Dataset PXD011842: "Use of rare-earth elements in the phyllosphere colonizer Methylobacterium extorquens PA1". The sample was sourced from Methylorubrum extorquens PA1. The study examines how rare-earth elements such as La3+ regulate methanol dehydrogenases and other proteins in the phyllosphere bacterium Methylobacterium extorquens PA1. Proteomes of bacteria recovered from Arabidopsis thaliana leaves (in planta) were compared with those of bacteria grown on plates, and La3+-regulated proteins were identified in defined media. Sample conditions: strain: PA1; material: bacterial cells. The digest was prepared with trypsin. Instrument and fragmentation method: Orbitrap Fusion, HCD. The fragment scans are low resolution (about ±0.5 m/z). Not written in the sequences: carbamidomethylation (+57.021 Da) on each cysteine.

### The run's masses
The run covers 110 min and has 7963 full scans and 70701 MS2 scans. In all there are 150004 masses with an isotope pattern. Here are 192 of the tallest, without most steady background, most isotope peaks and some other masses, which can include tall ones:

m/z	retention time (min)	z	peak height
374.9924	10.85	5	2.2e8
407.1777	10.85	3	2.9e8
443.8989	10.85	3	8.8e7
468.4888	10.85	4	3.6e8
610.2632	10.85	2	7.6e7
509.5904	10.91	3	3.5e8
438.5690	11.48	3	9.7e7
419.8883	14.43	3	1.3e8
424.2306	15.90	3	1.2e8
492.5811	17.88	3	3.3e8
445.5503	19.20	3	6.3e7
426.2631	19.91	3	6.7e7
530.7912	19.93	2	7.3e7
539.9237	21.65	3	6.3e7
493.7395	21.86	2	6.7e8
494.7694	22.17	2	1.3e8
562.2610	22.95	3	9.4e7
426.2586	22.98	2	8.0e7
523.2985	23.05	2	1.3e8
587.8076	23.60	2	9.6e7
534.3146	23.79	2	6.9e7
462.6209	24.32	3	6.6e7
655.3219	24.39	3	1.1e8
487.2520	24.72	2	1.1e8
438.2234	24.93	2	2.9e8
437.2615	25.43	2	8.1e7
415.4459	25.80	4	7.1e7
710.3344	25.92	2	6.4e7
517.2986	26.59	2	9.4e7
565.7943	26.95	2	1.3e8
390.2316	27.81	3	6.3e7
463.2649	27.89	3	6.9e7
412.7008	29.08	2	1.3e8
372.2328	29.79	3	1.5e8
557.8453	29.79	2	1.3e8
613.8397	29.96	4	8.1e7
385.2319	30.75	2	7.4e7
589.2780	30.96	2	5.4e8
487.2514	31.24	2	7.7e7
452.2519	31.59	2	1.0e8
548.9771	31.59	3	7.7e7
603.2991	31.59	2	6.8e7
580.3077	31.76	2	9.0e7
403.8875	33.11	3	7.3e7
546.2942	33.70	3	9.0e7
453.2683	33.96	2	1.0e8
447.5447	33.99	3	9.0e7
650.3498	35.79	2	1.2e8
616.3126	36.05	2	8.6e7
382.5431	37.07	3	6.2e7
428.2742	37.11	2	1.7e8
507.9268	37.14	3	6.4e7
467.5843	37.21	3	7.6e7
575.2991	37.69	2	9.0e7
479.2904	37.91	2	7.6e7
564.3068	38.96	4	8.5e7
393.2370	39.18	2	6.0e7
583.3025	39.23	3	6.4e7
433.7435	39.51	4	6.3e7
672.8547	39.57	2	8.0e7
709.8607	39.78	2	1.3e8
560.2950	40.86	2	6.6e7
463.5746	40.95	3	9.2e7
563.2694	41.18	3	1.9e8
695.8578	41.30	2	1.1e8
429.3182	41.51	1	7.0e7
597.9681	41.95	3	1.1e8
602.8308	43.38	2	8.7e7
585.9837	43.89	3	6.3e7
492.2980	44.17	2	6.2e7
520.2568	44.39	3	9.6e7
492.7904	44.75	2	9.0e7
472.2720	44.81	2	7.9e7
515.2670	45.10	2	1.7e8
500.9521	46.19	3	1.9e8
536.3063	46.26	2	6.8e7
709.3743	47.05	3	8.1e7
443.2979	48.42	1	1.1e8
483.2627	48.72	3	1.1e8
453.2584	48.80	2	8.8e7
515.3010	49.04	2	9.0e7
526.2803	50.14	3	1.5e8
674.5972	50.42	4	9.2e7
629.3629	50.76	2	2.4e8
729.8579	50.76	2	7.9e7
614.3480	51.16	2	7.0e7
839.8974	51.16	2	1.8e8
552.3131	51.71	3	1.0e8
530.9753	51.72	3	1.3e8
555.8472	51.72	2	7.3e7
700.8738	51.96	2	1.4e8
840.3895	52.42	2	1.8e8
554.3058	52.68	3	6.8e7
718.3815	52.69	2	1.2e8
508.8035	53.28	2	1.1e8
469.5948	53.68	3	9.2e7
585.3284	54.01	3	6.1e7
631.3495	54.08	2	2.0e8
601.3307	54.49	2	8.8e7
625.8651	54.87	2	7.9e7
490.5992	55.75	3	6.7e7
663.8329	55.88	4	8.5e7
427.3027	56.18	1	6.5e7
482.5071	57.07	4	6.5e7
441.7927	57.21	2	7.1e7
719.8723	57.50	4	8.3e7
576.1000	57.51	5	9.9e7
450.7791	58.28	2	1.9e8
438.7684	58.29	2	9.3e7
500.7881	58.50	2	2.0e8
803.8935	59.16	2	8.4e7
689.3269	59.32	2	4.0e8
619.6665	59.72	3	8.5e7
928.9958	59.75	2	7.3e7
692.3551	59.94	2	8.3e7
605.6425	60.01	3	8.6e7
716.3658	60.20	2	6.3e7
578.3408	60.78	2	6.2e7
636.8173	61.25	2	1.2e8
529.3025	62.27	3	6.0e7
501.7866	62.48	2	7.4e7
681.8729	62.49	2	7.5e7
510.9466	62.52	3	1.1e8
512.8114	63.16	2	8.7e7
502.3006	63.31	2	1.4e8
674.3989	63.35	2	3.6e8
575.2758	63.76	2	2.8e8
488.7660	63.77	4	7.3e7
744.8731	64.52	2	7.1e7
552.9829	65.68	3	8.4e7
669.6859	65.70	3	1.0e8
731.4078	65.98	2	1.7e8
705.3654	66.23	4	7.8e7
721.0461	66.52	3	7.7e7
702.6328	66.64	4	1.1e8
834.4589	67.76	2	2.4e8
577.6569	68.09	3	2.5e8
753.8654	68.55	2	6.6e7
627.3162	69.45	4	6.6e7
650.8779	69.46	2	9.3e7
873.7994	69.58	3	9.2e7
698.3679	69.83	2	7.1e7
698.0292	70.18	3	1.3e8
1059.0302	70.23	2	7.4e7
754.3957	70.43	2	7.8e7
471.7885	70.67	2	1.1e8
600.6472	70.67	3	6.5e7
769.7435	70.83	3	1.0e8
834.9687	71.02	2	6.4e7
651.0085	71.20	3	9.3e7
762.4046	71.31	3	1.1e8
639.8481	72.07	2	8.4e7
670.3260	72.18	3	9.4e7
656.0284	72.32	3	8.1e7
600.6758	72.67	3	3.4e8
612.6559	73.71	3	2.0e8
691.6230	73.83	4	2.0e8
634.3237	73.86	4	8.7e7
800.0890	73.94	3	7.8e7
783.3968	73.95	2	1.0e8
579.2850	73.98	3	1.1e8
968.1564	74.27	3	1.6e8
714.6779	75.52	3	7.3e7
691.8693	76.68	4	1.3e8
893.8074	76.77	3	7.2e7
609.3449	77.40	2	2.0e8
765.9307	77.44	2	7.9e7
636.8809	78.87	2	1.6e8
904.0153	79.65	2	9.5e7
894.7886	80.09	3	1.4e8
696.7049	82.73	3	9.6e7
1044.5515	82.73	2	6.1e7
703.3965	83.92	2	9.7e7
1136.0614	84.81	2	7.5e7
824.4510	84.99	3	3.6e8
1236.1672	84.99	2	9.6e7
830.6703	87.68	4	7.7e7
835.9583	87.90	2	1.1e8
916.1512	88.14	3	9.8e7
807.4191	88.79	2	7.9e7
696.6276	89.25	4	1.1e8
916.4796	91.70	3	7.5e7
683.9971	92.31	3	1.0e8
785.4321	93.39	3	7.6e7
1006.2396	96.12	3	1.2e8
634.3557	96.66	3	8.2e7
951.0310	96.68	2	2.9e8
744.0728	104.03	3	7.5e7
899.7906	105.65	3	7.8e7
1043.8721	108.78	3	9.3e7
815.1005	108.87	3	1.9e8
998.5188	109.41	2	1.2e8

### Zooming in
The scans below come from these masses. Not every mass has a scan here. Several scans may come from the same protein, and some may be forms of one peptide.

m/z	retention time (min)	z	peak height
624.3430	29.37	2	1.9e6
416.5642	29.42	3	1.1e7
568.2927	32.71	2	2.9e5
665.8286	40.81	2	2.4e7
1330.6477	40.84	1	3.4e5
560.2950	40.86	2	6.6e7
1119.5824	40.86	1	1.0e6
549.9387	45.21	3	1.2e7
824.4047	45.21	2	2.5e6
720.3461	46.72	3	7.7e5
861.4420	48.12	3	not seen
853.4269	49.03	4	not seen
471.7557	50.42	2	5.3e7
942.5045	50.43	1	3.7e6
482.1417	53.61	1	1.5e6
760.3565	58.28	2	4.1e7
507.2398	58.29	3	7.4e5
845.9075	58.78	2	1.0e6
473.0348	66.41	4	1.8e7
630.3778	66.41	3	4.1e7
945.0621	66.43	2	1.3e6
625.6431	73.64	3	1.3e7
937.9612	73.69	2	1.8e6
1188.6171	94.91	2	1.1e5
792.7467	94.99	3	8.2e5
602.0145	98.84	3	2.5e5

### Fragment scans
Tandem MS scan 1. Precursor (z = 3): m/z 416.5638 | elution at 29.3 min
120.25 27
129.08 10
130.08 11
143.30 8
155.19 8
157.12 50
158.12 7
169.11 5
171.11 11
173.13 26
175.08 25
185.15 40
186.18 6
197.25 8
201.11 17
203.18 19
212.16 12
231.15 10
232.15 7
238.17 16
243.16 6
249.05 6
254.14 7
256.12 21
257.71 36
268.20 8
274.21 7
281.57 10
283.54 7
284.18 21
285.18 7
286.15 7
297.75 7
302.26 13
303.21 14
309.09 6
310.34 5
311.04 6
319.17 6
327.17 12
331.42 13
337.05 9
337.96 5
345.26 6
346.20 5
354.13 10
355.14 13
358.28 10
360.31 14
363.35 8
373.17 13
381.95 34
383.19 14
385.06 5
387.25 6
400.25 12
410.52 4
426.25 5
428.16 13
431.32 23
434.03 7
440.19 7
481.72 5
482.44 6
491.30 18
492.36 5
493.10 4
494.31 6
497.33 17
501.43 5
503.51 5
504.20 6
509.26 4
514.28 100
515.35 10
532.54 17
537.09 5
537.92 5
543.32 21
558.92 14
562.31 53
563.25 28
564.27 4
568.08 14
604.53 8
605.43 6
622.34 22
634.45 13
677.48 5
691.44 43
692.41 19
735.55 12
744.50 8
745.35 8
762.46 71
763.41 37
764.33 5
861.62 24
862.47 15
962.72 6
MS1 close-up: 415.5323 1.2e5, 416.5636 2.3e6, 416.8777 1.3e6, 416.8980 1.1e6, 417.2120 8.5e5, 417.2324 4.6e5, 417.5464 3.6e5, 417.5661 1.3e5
Assigned peaks: y7 (762.46); y5 (562.31); a2 (157.12); y6 (691.44); b2 (185.15); y7 isotope (763.41); y7 2+ (381.95); y8 (861.62); y8 2+ (431.32); y6 isotope (692.41); y4 (491.30); y10 2+ (532.54); y8 isotope (862.47); y3 (360.31); y2 (303.21); y11 2+ (568.08); y1-NH3 (130.08); b3-H2O (268.20); b4 (387.25); y4 isotope (492.36)
Proposed peptide: IATTVAEAMGRK, 99%
Source protein: Methanol oxidation protein MxaJ (mxaJ, A0A2N9AKP6, Methylorubrum extorquens)

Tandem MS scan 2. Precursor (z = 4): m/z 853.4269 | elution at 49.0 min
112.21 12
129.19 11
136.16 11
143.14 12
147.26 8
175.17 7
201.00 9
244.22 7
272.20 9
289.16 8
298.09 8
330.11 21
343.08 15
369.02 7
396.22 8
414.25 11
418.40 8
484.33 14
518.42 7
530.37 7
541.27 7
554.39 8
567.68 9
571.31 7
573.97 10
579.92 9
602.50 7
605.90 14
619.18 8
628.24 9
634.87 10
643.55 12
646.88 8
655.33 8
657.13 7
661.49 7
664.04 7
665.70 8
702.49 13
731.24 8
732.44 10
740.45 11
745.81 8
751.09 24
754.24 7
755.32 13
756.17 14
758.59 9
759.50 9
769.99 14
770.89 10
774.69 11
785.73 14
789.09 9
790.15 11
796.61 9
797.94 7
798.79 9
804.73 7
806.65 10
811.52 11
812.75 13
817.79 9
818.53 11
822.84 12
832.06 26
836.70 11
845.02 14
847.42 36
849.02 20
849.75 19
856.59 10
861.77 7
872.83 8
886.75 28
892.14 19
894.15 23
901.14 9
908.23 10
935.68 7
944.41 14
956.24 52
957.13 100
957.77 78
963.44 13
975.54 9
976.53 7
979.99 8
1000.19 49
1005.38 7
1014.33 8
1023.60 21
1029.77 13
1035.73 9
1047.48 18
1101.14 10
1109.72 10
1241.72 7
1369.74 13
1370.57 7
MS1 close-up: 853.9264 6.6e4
Assigned peaks: y27 3+ (957.13); b19 2+ (956.24); y28 3+ (1000.19); y8 (847.42); y25 3+ (886.75); y14 2+ (751.09); prec-H2O 4+ (849.02); b18 2+ (892.14); y30 3+ (1047.48); b4 (343.08); y13 2+ or b21 3+ (702.49); b2 (143.14); b17-H2O 2+ (818.53); b5 (414.25); b22 2+ (1109.72); y7 (732.44); y9 (975.54); b5-H2O (396.22); y2 (289.16); y3 (418.40); a3 (244.22); y1 (175.17); y5-NH3 (571.31); b8 (754.24); y9 isotope (976.53)
Proposed peptide: AAEAAKPDAGTLRVCAAEQPPLSMKDGSGLENR, 99%
Source protein: Methanol oxidation protein MxaJ (mxaJ, A0A2N9AKP6, Methylorubrum extorquens)

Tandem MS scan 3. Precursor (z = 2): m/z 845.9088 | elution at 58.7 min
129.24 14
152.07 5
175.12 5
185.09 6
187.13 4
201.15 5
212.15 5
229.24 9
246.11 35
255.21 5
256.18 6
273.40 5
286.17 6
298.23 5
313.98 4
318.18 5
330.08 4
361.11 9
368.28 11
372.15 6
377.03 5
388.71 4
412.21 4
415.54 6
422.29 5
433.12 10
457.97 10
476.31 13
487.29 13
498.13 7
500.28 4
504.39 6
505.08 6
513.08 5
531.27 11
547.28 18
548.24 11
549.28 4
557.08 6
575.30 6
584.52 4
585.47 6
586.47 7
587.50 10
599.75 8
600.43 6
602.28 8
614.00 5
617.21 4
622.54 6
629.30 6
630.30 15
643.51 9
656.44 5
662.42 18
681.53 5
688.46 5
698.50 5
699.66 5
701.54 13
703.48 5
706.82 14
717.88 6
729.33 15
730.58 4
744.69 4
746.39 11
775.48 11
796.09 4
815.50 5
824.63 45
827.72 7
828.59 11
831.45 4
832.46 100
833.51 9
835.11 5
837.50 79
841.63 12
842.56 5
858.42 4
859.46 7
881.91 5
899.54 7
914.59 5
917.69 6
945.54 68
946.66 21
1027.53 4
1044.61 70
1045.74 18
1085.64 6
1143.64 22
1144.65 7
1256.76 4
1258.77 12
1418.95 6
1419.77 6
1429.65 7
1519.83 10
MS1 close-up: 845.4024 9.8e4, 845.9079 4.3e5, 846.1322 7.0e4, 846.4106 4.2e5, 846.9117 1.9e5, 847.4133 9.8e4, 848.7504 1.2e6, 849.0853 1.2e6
Assigned peaks: y8 (832.46); y10 (1044.61); y9 (945.54); y2 (246.11); y11 (1143.64); y9 isotope (946.66); y5 (547.28); y6 (662.42); y10 isotope (1045.74); b5-NH3 (630.30); b6-NH3 (729.33); y4 (476.31); y12 (1258.77); b7-H2O (841.63); y7 (775.48); b4-NH3 (531.27); b6 (746.39); b3 (433.12); y14 (1519.83); y2-NH3 (229.24); y8 isotope (833.51); y3 (361.11); b10 (1144.65); b8-NH3 (899.54); b7 (859.46); b5-H2O (629.30); b2-NH3 (256.18); y8-NH3 (815.50); y1 (175.12); b2-H2O (255.21); y10-NH3 (1027.53)
Proposed peptide: [Carbamyl]-KTCDVVIGLDADDAR, 75%; K[Carbamyl]TCDVVIGLDADDAR, 5%
The site of the modification is ambiguous.
Source protein: Methanol oxidation protein MxaJ (mxaJ, A0A2N9AKP6, Methylorubrum extorquens)

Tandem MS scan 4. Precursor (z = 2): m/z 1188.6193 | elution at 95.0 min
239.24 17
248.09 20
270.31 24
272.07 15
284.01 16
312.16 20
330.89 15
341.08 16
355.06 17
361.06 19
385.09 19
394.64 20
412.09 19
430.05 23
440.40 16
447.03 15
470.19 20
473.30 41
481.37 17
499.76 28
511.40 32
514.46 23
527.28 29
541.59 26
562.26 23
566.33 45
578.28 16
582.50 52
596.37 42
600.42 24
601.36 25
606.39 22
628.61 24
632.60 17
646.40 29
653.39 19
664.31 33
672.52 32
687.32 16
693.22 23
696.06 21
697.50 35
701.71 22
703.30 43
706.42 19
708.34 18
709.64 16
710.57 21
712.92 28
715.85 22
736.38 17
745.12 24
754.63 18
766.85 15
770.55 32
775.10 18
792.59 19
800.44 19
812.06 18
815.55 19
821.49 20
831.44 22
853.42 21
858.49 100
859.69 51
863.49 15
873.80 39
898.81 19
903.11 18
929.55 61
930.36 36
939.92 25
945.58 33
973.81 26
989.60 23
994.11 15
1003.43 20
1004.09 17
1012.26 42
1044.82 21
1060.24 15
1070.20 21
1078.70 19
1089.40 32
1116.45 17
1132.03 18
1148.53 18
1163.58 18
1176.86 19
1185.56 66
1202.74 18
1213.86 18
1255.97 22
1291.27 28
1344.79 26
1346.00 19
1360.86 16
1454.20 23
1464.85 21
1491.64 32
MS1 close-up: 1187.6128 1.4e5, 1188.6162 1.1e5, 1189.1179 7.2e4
Assigned peaks: y8 (858.49); y9 (929.55); y9 isotope (930.36); y14 (1491.64); y10 (1089.40); y13 (1344.79); b7 (600.42); y5 (562.26); b5 (430.05); y2 (248.09); b5-H2O (412.09); b4 (330.89)
Proposed peptide: TAASVVALTAFAALCAPAQAQDTK, 99%
Source protein: a variant or close relative of Methanol oxidation protein MxaJ (mxaJ, A0A2N9AKP6, Methylorubrum extorquens)

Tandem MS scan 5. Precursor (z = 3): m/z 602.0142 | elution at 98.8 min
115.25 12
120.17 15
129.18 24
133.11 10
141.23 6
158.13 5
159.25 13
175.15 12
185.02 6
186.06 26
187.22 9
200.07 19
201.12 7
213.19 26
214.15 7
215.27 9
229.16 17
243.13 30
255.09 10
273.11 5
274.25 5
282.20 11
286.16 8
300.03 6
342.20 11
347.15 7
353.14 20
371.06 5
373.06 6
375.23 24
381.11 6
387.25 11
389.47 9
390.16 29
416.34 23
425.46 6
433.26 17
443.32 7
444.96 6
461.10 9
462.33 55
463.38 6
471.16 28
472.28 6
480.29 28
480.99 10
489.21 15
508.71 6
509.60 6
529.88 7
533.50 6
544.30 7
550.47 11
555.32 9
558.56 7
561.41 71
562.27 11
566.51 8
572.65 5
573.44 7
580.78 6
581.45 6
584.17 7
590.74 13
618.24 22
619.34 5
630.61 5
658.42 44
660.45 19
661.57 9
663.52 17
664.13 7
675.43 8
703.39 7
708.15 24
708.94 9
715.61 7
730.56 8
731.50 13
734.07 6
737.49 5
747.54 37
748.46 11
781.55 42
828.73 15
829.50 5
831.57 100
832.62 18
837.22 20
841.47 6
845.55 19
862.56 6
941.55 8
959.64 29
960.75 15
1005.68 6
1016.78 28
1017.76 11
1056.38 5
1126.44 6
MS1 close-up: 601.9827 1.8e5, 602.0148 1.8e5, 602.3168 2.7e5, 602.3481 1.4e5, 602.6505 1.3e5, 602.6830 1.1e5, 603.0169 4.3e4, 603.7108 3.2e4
Assigned peaks: y7 (831.57); y11 2+ (658.42); y13 2+ (781.55); b2 (243.13); b3 (390.16); y8 (959.64); y9 (1016.78); y8 2+ (480.29); y12 2+ (708.15); y7 2+ (416.34); b7 or y14 2+ (845.55); y7 isotope (832.62); y5 (663.52); b4 (489.21); y8 isotope (960.75); Imm-F (120.17); Imm-W (159.25); y1 (175.15); y4 (550.47); y3 (387.25); y9 isotope (1017.76); b5 (675.43); y1-NH3 (158.13)
Proposed peptide: [Carbamyl]-AQFVWLGKPAIYLVR, 85%
Source protein: Methanol oxidation protein MxaJ (mxaJ, A0A2N9AKP6, Methylorubrum extorquens)

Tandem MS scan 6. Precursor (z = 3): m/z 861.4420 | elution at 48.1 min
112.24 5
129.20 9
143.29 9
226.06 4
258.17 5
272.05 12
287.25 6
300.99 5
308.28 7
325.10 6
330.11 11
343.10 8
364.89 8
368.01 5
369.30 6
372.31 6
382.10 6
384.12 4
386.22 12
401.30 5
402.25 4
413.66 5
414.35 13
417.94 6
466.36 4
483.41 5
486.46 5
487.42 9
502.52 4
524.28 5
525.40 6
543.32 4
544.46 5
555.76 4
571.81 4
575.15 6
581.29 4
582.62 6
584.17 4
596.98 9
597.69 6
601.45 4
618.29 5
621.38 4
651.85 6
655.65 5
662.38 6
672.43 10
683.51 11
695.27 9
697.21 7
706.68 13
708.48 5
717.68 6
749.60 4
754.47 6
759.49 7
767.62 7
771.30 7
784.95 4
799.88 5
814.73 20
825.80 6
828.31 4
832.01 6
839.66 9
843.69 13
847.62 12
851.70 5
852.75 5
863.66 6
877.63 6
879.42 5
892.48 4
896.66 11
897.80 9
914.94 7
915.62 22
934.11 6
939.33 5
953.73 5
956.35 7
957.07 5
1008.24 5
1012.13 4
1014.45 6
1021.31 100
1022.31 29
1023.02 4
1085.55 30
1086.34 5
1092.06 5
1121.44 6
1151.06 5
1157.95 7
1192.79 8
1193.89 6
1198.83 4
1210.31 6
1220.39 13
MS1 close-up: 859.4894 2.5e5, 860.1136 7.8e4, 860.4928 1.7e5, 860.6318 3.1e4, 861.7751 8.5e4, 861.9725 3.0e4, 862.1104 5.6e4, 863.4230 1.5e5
Compared with scan 2, the neutral mass is about 828.37 Da lighter. Recurring here: that scan's b2, b4, b5 and b8.
Assigned peaks: y19 2+ (1021.31); y20 2+ (1085.55); b5 (414.35); y23 2+ (1220.39); b3 (272.05); a5 (386.22); y6 (672.43); y1-H2O (129.20); b2 (143.29); b4 (343.10); b8 (754.47); b7-H2O (621.38)
Proposed peptide: AAEAAKPDAGTLRVCAAEQPPLSMK, 90%
Source protein: Methanol oxidation protein MxaJ (mxaJ, A0A2N9AKP6, Methylorubrum extorquens)

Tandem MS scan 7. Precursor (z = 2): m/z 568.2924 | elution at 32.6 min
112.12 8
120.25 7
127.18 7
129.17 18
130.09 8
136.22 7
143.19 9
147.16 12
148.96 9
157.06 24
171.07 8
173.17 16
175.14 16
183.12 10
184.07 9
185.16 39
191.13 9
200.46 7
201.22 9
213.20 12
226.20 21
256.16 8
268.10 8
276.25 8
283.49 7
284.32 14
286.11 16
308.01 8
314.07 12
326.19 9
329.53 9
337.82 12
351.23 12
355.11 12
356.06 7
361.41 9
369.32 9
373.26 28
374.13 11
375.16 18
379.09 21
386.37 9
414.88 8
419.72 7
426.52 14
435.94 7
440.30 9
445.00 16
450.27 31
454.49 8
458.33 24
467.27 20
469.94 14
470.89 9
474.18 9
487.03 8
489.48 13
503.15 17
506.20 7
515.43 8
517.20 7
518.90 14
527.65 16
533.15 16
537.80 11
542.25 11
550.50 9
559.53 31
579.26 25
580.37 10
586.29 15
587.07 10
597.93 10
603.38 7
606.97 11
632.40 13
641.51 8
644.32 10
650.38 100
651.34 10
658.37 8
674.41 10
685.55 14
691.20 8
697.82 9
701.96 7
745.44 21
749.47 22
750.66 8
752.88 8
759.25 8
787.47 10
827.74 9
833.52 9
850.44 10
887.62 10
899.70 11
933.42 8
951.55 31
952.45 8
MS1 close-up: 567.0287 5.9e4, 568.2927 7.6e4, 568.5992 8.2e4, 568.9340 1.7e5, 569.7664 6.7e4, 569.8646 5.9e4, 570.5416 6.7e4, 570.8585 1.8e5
Against scan 1, this peptide measures about 112.10 Da lighter. Shared peaks include that scan's b2. Moved by the same mass: that scan's y4 to 379.09 (y3 here), y5 to 450.27 (y4 here), y6 to 579.26 (y5 here), y7 to 650.38 (y6 here), y8 to 749.47 (y7 here).
Assigned peaks: y6 (650.38); b2 (185.16); y4 (450.27); y9 (951.55); prec-H2O 2+ (559.53); y5 (579.26); a2 or y1-H2O (157.06); y7 (749.47); y3 (379.09); b3 (286.11); y1 (175.14); y8 (850.44); y6 isotope (651.34); y5 isotope (580.37); b4-H2O (369.32); b3-H2O (268.10); y7 isotope (750.66); y9 isotope (952.45)
Proposed peptide: IATTVAEAM[Oxidation]GR, 99%
Source protein: Methanol oxidation protein MxaJ (mxaJ, A0A2N9AKP6, Methylorubrum extorquens)

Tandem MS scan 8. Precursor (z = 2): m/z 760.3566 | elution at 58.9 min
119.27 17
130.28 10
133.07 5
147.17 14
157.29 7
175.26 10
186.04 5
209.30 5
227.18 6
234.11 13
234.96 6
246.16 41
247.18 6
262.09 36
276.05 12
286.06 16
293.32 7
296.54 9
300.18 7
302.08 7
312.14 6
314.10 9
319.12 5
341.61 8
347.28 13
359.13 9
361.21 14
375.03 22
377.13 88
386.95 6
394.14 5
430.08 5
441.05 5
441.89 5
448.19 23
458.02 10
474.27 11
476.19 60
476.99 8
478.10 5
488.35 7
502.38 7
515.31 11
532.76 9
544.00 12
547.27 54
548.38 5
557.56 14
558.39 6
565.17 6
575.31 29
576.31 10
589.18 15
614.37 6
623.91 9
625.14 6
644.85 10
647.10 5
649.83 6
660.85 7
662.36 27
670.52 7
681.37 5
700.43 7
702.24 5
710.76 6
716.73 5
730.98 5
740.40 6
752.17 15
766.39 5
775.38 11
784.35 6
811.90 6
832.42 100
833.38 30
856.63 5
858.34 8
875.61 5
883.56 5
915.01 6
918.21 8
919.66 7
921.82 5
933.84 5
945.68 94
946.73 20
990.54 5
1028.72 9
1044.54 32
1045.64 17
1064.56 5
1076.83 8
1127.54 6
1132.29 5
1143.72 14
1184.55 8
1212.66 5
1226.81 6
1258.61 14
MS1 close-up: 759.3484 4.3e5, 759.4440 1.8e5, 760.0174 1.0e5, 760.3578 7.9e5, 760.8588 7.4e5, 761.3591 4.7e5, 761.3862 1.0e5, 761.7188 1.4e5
Assigned peaks: y8 (832.42); y9 (945.68); b3 (377.13); y4 or b4 (476.19); y5 (547.27); y2 (246.16); b2 (262.09); y10 (1044.54); y8 isotope (833.38); b5 (575.31); y6 (662.36); a4 (448.19); y9 isotope (946.73); y10 isotope (1045.64); y12 (1258.61); y3 (361.21); y11 (1143.72); a2 (234.11); y7 (775.38); b5 isotope (576.31); y1 (175.26); b3-H2O (359.13); y5 isotope (548.38)
Proposed peptide: TCDVVIGLDADDAR, 99%
Source protein: Methanol oxidation protein MxaJ (mxaJ, A0A2N9AKP6, Methylorubrum extorquens)

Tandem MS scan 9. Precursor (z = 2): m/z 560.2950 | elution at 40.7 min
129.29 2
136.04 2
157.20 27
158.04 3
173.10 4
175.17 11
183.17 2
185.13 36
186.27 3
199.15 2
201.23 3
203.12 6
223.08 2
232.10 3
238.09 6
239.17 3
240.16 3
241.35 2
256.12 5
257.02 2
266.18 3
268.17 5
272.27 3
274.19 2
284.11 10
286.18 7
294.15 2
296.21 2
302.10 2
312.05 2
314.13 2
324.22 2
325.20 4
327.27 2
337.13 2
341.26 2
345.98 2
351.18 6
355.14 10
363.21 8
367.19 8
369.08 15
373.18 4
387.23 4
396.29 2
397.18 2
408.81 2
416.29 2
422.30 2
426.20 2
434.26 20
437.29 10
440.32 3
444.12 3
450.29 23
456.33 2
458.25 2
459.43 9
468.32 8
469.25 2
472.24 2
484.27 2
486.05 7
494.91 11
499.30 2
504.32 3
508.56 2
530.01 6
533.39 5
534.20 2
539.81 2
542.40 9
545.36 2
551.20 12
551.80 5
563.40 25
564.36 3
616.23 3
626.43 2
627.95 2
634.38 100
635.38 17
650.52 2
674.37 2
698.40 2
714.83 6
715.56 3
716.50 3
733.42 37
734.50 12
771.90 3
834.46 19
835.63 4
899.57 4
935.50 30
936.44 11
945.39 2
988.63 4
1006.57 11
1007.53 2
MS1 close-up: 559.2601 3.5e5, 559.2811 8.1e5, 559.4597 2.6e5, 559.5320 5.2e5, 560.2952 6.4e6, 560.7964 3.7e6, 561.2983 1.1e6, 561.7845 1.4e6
Compared with scan 7, this peptide measures about 15.99 Da lighter. The peaks in common include that scan's b2, b3 and y1. Shifted by that mass: that scan's y3 to 363.21, y4 to 434.26, y5 to 563.40, y6 to 634.38, y7 to 733.42.
Assigned peaks: y6 (634.38); y7 (733.42); b2 (185.13); y9 (935.50); a2 or y1-H2O (157.20); y5 (563.40); y4 (434.26); y8 (834.46); y6 isotope (635.38); y7 isotope (734.50); prec-H2O 2+ (551.20); y1 (175.17); y10 (1006.57); y10-H2O 2+ (494.91); y9 isotope (936.44); y9-H2O 2+ (459.43); y7 2+ (367.19); y3 (363.21); b3 (286.18); b3-H2O (268.17); y8 isotope (835.63); b4 (387.23); y5 isotope (564.36); y2 (232.10); y6-H2O (616.23); y10 isotope (1007.53)
Proposed peptide: IATTVAEAMGR, 99%
Source protein: Methanol oxidation protein MxaJ (mxaJ, A0A2N9AKP6, Methylorubrum extorquens)

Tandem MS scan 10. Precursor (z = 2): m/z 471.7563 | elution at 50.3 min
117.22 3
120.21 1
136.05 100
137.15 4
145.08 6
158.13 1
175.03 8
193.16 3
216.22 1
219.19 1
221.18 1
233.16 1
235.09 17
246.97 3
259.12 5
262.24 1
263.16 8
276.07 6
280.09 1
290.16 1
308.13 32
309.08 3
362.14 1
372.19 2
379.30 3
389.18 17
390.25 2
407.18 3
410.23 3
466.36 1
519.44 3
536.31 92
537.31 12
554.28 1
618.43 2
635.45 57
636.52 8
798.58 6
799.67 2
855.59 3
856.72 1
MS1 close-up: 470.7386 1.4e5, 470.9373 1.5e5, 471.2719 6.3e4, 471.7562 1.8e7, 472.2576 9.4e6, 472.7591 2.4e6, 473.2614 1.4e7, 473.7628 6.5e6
Assigned peaks: Imm-Y (136.05); y4 (536.31); y5 (635.45); b3 (308.13); y3 or b4-H2O (389.18); y4 isotope (537.31); y5 isotope (636.52); y1 (175.03); y6 (798.58); y2 (276.07); b2 (145.08); y2-NH3 (259.12); a2 (117.22); a4 (379.30); y7 (855.59); b4 (407.18); y4-NH3 (519.44); y6 isotope (799.67); y7 isotope (856.72)
Proposed peptide: SGYVFLTR, 99%
Source protein: Methanol oxidation protein MxaJ (mxaJ, A0A2N9AKP6, Methylorubrum extorquens)

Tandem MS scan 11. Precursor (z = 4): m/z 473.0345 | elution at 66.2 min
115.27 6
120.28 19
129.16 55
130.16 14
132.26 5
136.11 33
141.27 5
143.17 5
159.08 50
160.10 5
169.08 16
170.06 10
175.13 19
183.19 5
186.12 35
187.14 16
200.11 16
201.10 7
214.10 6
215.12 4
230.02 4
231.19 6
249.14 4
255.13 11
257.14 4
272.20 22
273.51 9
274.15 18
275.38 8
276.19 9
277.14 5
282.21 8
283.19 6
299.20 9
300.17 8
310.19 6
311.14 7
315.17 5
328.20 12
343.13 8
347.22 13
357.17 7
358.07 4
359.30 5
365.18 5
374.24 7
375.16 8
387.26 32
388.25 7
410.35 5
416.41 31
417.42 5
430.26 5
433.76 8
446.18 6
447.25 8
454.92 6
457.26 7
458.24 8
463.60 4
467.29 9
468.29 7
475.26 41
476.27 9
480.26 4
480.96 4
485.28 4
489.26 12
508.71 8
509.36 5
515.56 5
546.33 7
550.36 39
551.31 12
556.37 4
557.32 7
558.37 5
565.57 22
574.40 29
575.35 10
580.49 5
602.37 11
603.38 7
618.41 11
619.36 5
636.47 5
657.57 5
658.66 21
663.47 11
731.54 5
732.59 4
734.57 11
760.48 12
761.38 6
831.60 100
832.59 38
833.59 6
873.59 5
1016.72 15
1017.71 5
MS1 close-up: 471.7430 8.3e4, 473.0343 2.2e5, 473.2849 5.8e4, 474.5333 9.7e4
Relative to scan 5, this peptide measures about 85.09 Da heavier. The peaks in common include scan 5's y1, y3, y4, y5, y7, y7 2+, y9 and y11 2+. Moved by the same mass: that scan's b2 to 328.20 (b3 here), b3 to 475.26 (b4 here), b4 to 574.40 (b5 here), b5 to 760.48 (b6 here).
Assigned peaks: y7 (831.60); Imm-W (159.08); b4 (475.26); y4 (550.36); y7 isotope (832.59); Imm-Y (136.11); y3 (387.26); y7 2+ (416.41); b5 (574.40); y10 2+ (565.57); y11 2+ (658.66); y1 (175.13); y2 (274.15); b2 (200.11); y9 (1016.72); b6 (760.48); b3 (328.20); y4 isotope (551.31); y5 (663.47); y6 (734.57); b5 isotope (575.35); b4 isotope (476.27); b4-NH3 (458.24); b3-NH3 (311.14); y3 isotope (388.25); b3-H2O (310.19); b6 isotope (761.38); y9 isotope (1017.71); b7 (873.59); y2-NH3 (257.14)
Proposed peptide: KAQFVWLGKPAIYLVR, 99%
Source protein: Methanol oxidation protein MxaJ (mxaJ, A0A2N9AKP6, Methylorubrum extorquens)

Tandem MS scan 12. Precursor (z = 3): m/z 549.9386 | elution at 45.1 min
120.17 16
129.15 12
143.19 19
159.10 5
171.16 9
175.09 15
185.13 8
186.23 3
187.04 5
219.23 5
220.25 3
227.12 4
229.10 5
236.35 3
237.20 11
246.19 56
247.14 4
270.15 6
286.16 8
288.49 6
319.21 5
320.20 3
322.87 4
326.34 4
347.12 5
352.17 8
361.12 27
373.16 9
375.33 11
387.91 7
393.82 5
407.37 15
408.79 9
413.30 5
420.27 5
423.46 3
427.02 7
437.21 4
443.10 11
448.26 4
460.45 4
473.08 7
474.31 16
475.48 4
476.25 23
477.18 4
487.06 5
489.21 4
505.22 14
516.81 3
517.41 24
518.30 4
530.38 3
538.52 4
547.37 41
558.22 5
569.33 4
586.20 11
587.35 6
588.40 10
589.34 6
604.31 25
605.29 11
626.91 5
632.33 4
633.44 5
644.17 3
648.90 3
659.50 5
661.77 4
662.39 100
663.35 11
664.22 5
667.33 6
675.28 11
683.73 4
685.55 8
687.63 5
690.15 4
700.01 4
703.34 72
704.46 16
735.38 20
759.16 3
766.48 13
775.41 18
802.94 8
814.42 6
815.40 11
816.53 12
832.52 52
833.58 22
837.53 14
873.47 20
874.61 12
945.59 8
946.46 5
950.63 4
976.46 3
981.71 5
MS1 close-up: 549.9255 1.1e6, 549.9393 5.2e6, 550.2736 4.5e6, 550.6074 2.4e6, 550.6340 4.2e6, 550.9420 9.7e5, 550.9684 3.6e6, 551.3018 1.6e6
Relative to scan 8, the neutral mass is about 128.10 Da heavier. Shared peaks include scan 8's y1, y2, y3, y5, y6, y7, y8 and y9. Moved by the same mass: that scan's b3 to 505.22 (b4 here), b5 to 703.34 (b6 here).
Assigned peaks: y6 (662.39); b6 (703.34); y2 (246.19); y8 (832.52); y5 (547.37); y3 (361.12); b5 (604.31); y4 (476.25); y8 isotope (833.58); b8 (873.47); y7 (775.41); b6 isotope (704.46); y1 (175.09); b4 (505.22); b7 (816.53); b8 isotope (874.61); y6 isotope (663.35); b5 isotope (605.29); y8-NH3 (815.40); b3-NH3 (373.16); b7 2+ (408.79); y9 (945.59); y9 isotope (946.46); y4 isotope (477.18)
Proposed peptide: KTCDVVIGLDADDAR, 99%
Source protein: Methanol oxidation protein MxaJ (mxaJ, A0A2N9AKP6, Methylorubrum extorquens)

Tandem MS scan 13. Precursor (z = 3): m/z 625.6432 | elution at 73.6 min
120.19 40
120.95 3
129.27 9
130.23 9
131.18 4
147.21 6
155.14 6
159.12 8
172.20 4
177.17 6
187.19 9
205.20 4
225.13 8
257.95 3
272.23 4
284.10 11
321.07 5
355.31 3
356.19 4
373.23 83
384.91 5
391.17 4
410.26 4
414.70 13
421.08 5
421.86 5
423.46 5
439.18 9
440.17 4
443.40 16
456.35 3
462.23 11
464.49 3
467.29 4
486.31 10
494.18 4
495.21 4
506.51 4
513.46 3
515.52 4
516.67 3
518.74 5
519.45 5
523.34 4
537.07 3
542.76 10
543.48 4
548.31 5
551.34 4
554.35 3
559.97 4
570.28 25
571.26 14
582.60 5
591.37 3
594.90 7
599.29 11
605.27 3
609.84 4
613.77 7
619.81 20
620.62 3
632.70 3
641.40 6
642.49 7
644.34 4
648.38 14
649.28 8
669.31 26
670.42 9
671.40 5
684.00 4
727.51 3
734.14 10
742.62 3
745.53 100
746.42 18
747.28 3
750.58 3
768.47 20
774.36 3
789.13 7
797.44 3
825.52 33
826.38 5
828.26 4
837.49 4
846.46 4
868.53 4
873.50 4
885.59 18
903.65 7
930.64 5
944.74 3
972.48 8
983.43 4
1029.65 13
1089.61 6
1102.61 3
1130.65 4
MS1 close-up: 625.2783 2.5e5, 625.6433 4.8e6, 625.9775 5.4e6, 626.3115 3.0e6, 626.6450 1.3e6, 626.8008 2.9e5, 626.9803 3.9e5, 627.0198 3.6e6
Assigned peaks: y7 (745.53); y3-H2O or y7 2+ (373.23); Imm-F (120.19); b8 (825.52); b6 (669.31); b5 (570.28); prec-H2O 3+ (619.81); b7 (768.47); y7 isotope (746.42); y9-H2O (885.59); y9-H2O 2+ (443.40); y6 (648.38); b10 (1029.65); y4 (462.23); b3-H2O (284.10); b15-H2O 2+ (734.14); a2 (187.19); y1-NH3 (130.23); b4 (439.18); b6 isotope (670.42); y1-H2O (129.27); b9 (972.48); y9 (903.65); y1 (147.21); b8 isotope (826.38); y3 (391.17); b11 (1130.65); y8 (846.46); y5 (591.37)
Proposed peptide: DVSHMVVGFGTPGEAMLK, 99%
Source protein: Methanol oxidation protein MxaJ (mxaJ, A0A2N9AKP6, Methylorubrum extorquens)

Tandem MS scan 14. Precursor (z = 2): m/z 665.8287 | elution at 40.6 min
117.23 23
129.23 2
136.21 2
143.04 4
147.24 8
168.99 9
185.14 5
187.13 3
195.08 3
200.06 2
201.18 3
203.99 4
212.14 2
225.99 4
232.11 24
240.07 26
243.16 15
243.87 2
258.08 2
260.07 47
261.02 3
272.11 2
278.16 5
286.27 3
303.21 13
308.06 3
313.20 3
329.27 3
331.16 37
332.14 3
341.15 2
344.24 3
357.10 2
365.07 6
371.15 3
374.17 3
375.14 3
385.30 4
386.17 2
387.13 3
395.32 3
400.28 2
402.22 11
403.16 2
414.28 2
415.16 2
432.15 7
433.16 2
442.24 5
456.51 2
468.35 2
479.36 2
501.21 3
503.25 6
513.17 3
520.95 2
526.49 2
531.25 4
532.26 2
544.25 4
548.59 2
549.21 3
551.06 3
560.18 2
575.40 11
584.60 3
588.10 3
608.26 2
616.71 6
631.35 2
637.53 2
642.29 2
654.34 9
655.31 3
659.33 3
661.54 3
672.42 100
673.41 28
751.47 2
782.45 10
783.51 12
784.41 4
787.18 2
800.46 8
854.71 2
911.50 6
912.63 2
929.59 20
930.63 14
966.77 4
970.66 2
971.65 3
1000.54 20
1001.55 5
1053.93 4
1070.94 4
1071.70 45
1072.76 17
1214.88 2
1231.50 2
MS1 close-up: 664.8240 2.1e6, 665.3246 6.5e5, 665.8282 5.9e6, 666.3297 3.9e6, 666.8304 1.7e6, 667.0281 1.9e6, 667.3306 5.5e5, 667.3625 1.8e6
Assigned peaks: y6 (672.42); b2 (260.07); y10 (1071.70); b3 (331.16); y6 isotope (673.41); a2 (232.11); y9 (1000.54); y8 (929.59); y10 isotope (1072.76); b2-NH3 (243.16); y8 isotope (930.63); a3 (303.21); y7-NH3 (783.51); y5 (575.40); b4 (402.22); y7-H2O (782.45); y6-H2O (654.34); y1 (147.24); y7 (800.46); a5 (503.25); y8-H2O (911.50); y9 isotope (1001.55); y2 (278.16); b5 (531.25); y7-NH3 isotope (784.41); b6 (659.33); a4 (374.17); b3-H2O (313.20); b5-H2O (513.17); b6-NH3 (642.29); y8-H2O isotope (912.63); b5 isotope (532.26); b4 isotope (403.16)
Proposed peptide: VCAAEQPPLSMK, 99%
Source protein: Methanol oxidation protein MxaJ (mxaJ, A0A2N9AKP6, Methylorubrum extorquens)

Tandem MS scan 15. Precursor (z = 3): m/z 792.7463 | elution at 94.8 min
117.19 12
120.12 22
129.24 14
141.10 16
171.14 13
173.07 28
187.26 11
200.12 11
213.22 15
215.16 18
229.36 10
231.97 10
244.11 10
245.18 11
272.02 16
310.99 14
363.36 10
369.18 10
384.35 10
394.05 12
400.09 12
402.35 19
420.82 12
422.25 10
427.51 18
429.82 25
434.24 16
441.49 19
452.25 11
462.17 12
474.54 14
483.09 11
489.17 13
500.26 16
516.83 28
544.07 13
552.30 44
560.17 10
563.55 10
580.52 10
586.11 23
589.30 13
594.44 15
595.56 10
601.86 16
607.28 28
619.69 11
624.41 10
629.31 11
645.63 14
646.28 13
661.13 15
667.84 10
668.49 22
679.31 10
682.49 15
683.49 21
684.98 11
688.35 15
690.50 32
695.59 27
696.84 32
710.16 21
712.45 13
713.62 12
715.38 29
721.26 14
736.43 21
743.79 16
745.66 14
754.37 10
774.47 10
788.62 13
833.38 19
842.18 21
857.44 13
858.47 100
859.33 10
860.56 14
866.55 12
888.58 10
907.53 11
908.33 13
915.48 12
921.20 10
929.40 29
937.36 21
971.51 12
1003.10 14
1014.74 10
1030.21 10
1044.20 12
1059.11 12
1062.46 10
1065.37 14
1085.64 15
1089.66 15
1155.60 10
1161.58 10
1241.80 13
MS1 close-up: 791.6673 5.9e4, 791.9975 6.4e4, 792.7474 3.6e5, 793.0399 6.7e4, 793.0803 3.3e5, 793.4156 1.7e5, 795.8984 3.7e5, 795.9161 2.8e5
Same neutral mass as scan 4, in a different charge state and at about the same time. The peaks in common include that scan's y8, y9 and y10.
Assigned peaks: y8 (858.47); b12 2+ (552.30); y6 (690.50); y9 (929.40); b2 (173.07); Imm-F (120.12); y10 (1089.66); b3 (244.11); y3 (363.36); y8 isotope (859.33)
Proposed peptide: TAASVVALTAFAALCAPAQAQDTK, 90%
Source protein: a variant or close relative of Methanol oxidation protein MxaJ (mxaJ, A0A2N9AKP6, Methylorubrum extorquens)

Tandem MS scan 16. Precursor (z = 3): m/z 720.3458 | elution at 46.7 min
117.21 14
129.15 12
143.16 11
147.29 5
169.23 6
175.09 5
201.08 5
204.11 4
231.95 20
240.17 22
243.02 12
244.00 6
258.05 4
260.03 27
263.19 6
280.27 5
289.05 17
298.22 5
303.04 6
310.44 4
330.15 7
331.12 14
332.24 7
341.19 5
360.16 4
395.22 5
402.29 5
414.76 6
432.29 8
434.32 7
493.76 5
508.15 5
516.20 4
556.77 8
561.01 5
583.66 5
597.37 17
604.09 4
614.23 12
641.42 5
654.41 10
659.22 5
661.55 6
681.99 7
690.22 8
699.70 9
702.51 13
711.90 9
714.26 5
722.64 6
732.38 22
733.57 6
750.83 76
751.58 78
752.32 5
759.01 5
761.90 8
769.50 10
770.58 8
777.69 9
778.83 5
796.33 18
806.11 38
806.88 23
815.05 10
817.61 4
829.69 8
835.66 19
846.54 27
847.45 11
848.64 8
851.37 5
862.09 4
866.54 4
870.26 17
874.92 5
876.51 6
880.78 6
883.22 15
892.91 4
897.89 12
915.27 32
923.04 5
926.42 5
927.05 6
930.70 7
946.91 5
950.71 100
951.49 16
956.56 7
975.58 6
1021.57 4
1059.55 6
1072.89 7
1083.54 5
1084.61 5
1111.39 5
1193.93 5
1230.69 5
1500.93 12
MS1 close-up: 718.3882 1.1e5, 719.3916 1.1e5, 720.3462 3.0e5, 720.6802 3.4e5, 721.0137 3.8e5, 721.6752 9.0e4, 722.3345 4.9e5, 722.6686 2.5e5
Relative to scan 14, this peptide measures about 828.37 Da heavier. Shared peaks include that scan's b2, b3, b4 and b6. Shifted by that mass: that scan's y1 to 975.58 (y9 here), y6 to 1500.93 (y14 here).
Assigned peaks: y18 2+ (950.71); y14 2+ (750.83); b16-H2O 2+ or y15-H2O 2+ (806.11); y17 2+ (915.27); b2 (260.03); y7 (732.38); a2 (231.95); y11 2+ (597.37); y2 (289.05); b3 (331.12); y13 2+ (702.51); y14 (1500.93); y15 2+ or b16 2+ (815.05); b15-H2O 2+ or b15-NH3 2+ (777.69); y7 isotope (733.57); a3 (303.04); y9 (975.58); b4 (402.29); y1 (175.09); b6 (659.22)
Proposed peptide: VCAAEQPPLSMKDGSGLENR, 99%
Source protein: Methanol oxidation protein MxaJ (mxaJ, A0A2N9AKP6, Methylorubrum extorquens)

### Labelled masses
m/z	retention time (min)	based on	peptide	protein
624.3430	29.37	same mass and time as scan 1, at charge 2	IATTVAEAMGRK	mxaJ
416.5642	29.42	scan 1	IATTVAEAMGRK	mxaJ
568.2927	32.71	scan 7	IATTVAEAM[Oxidation]GR	mxaJ
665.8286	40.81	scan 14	VCAAEQPPLSMK	mxaJ
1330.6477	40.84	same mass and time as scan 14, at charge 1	VCAAEQPPLSMK	mxaJ
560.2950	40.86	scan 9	IATTVAEAMGR	mxaJ
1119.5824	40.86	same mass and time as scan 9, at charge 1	IATTVAEAMGR	mxaJ
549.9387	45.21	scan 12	KTCDVVIGLDADDAR	mxaJ
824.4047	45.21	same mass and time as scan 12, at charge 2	KTCDVVIGLDADDAR	mxaJ
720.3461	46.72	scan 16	VCAAEQPPLSMKDGSGLENR	mxaJ
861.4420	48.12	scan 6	AAEAAKPDAGTLRVCAAEQPPLSMK	mxaJ
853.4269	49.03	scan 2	AAEAAKPDAGTLRVCAAEQPPLSMKDGSGLENR	mxaJ
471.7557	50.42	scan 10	SGYVFLTR	mxaJ
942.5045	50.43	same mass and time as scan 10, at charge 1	SGYVFLTR	mxaJ
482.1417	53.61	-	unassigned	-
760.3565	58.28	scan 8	TCDVVIGLDADDAR	mxaJ
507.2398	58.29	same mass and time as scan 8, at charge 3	TCDVVIGLDADDAR	mxaJ
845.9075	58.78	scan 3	[Carbamyl]-KTCDVVIGLDADDAR (site uncertain)	mxaJ
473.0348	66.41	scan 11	KAQFVWLGKPAIYLVR	mxaJ
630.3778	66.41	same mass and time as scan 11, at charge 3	KAQFVWLGKPAIYLVR	mxaJ
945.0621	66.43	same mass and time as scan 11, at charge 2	KAQFVWLGKPAIYLVR	mxaJ
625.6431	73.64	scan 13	DVSHMVVGFGTPGEAMLK	mxaJ
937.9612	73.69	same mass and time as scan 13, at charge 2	DVSHMVVGFGTPGEAMLK	mxaJ
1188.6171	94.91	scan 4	TAASVVALTAFAALCAPAQAQDTK	a variant or close relative of mxaJ
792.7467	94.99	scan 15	TAASVVALTAFAALCAPAQAQDTK	a variant or close relative of mxaJ
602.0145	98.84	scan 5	[Carbamyl]-AQFVWLGKPAIYLVR	mxaJ

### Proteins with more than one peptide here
- Scans 1, 2, 3, 4, 5, 6, 7, 8, 9, 10, 11, 12, 13, 14, 15 and 16: 13 peptides of Methanol oxidation protein MxaJ (mxaJ, A0A2N9AKP6, Methylorubrum extorquens) or of its close relatives.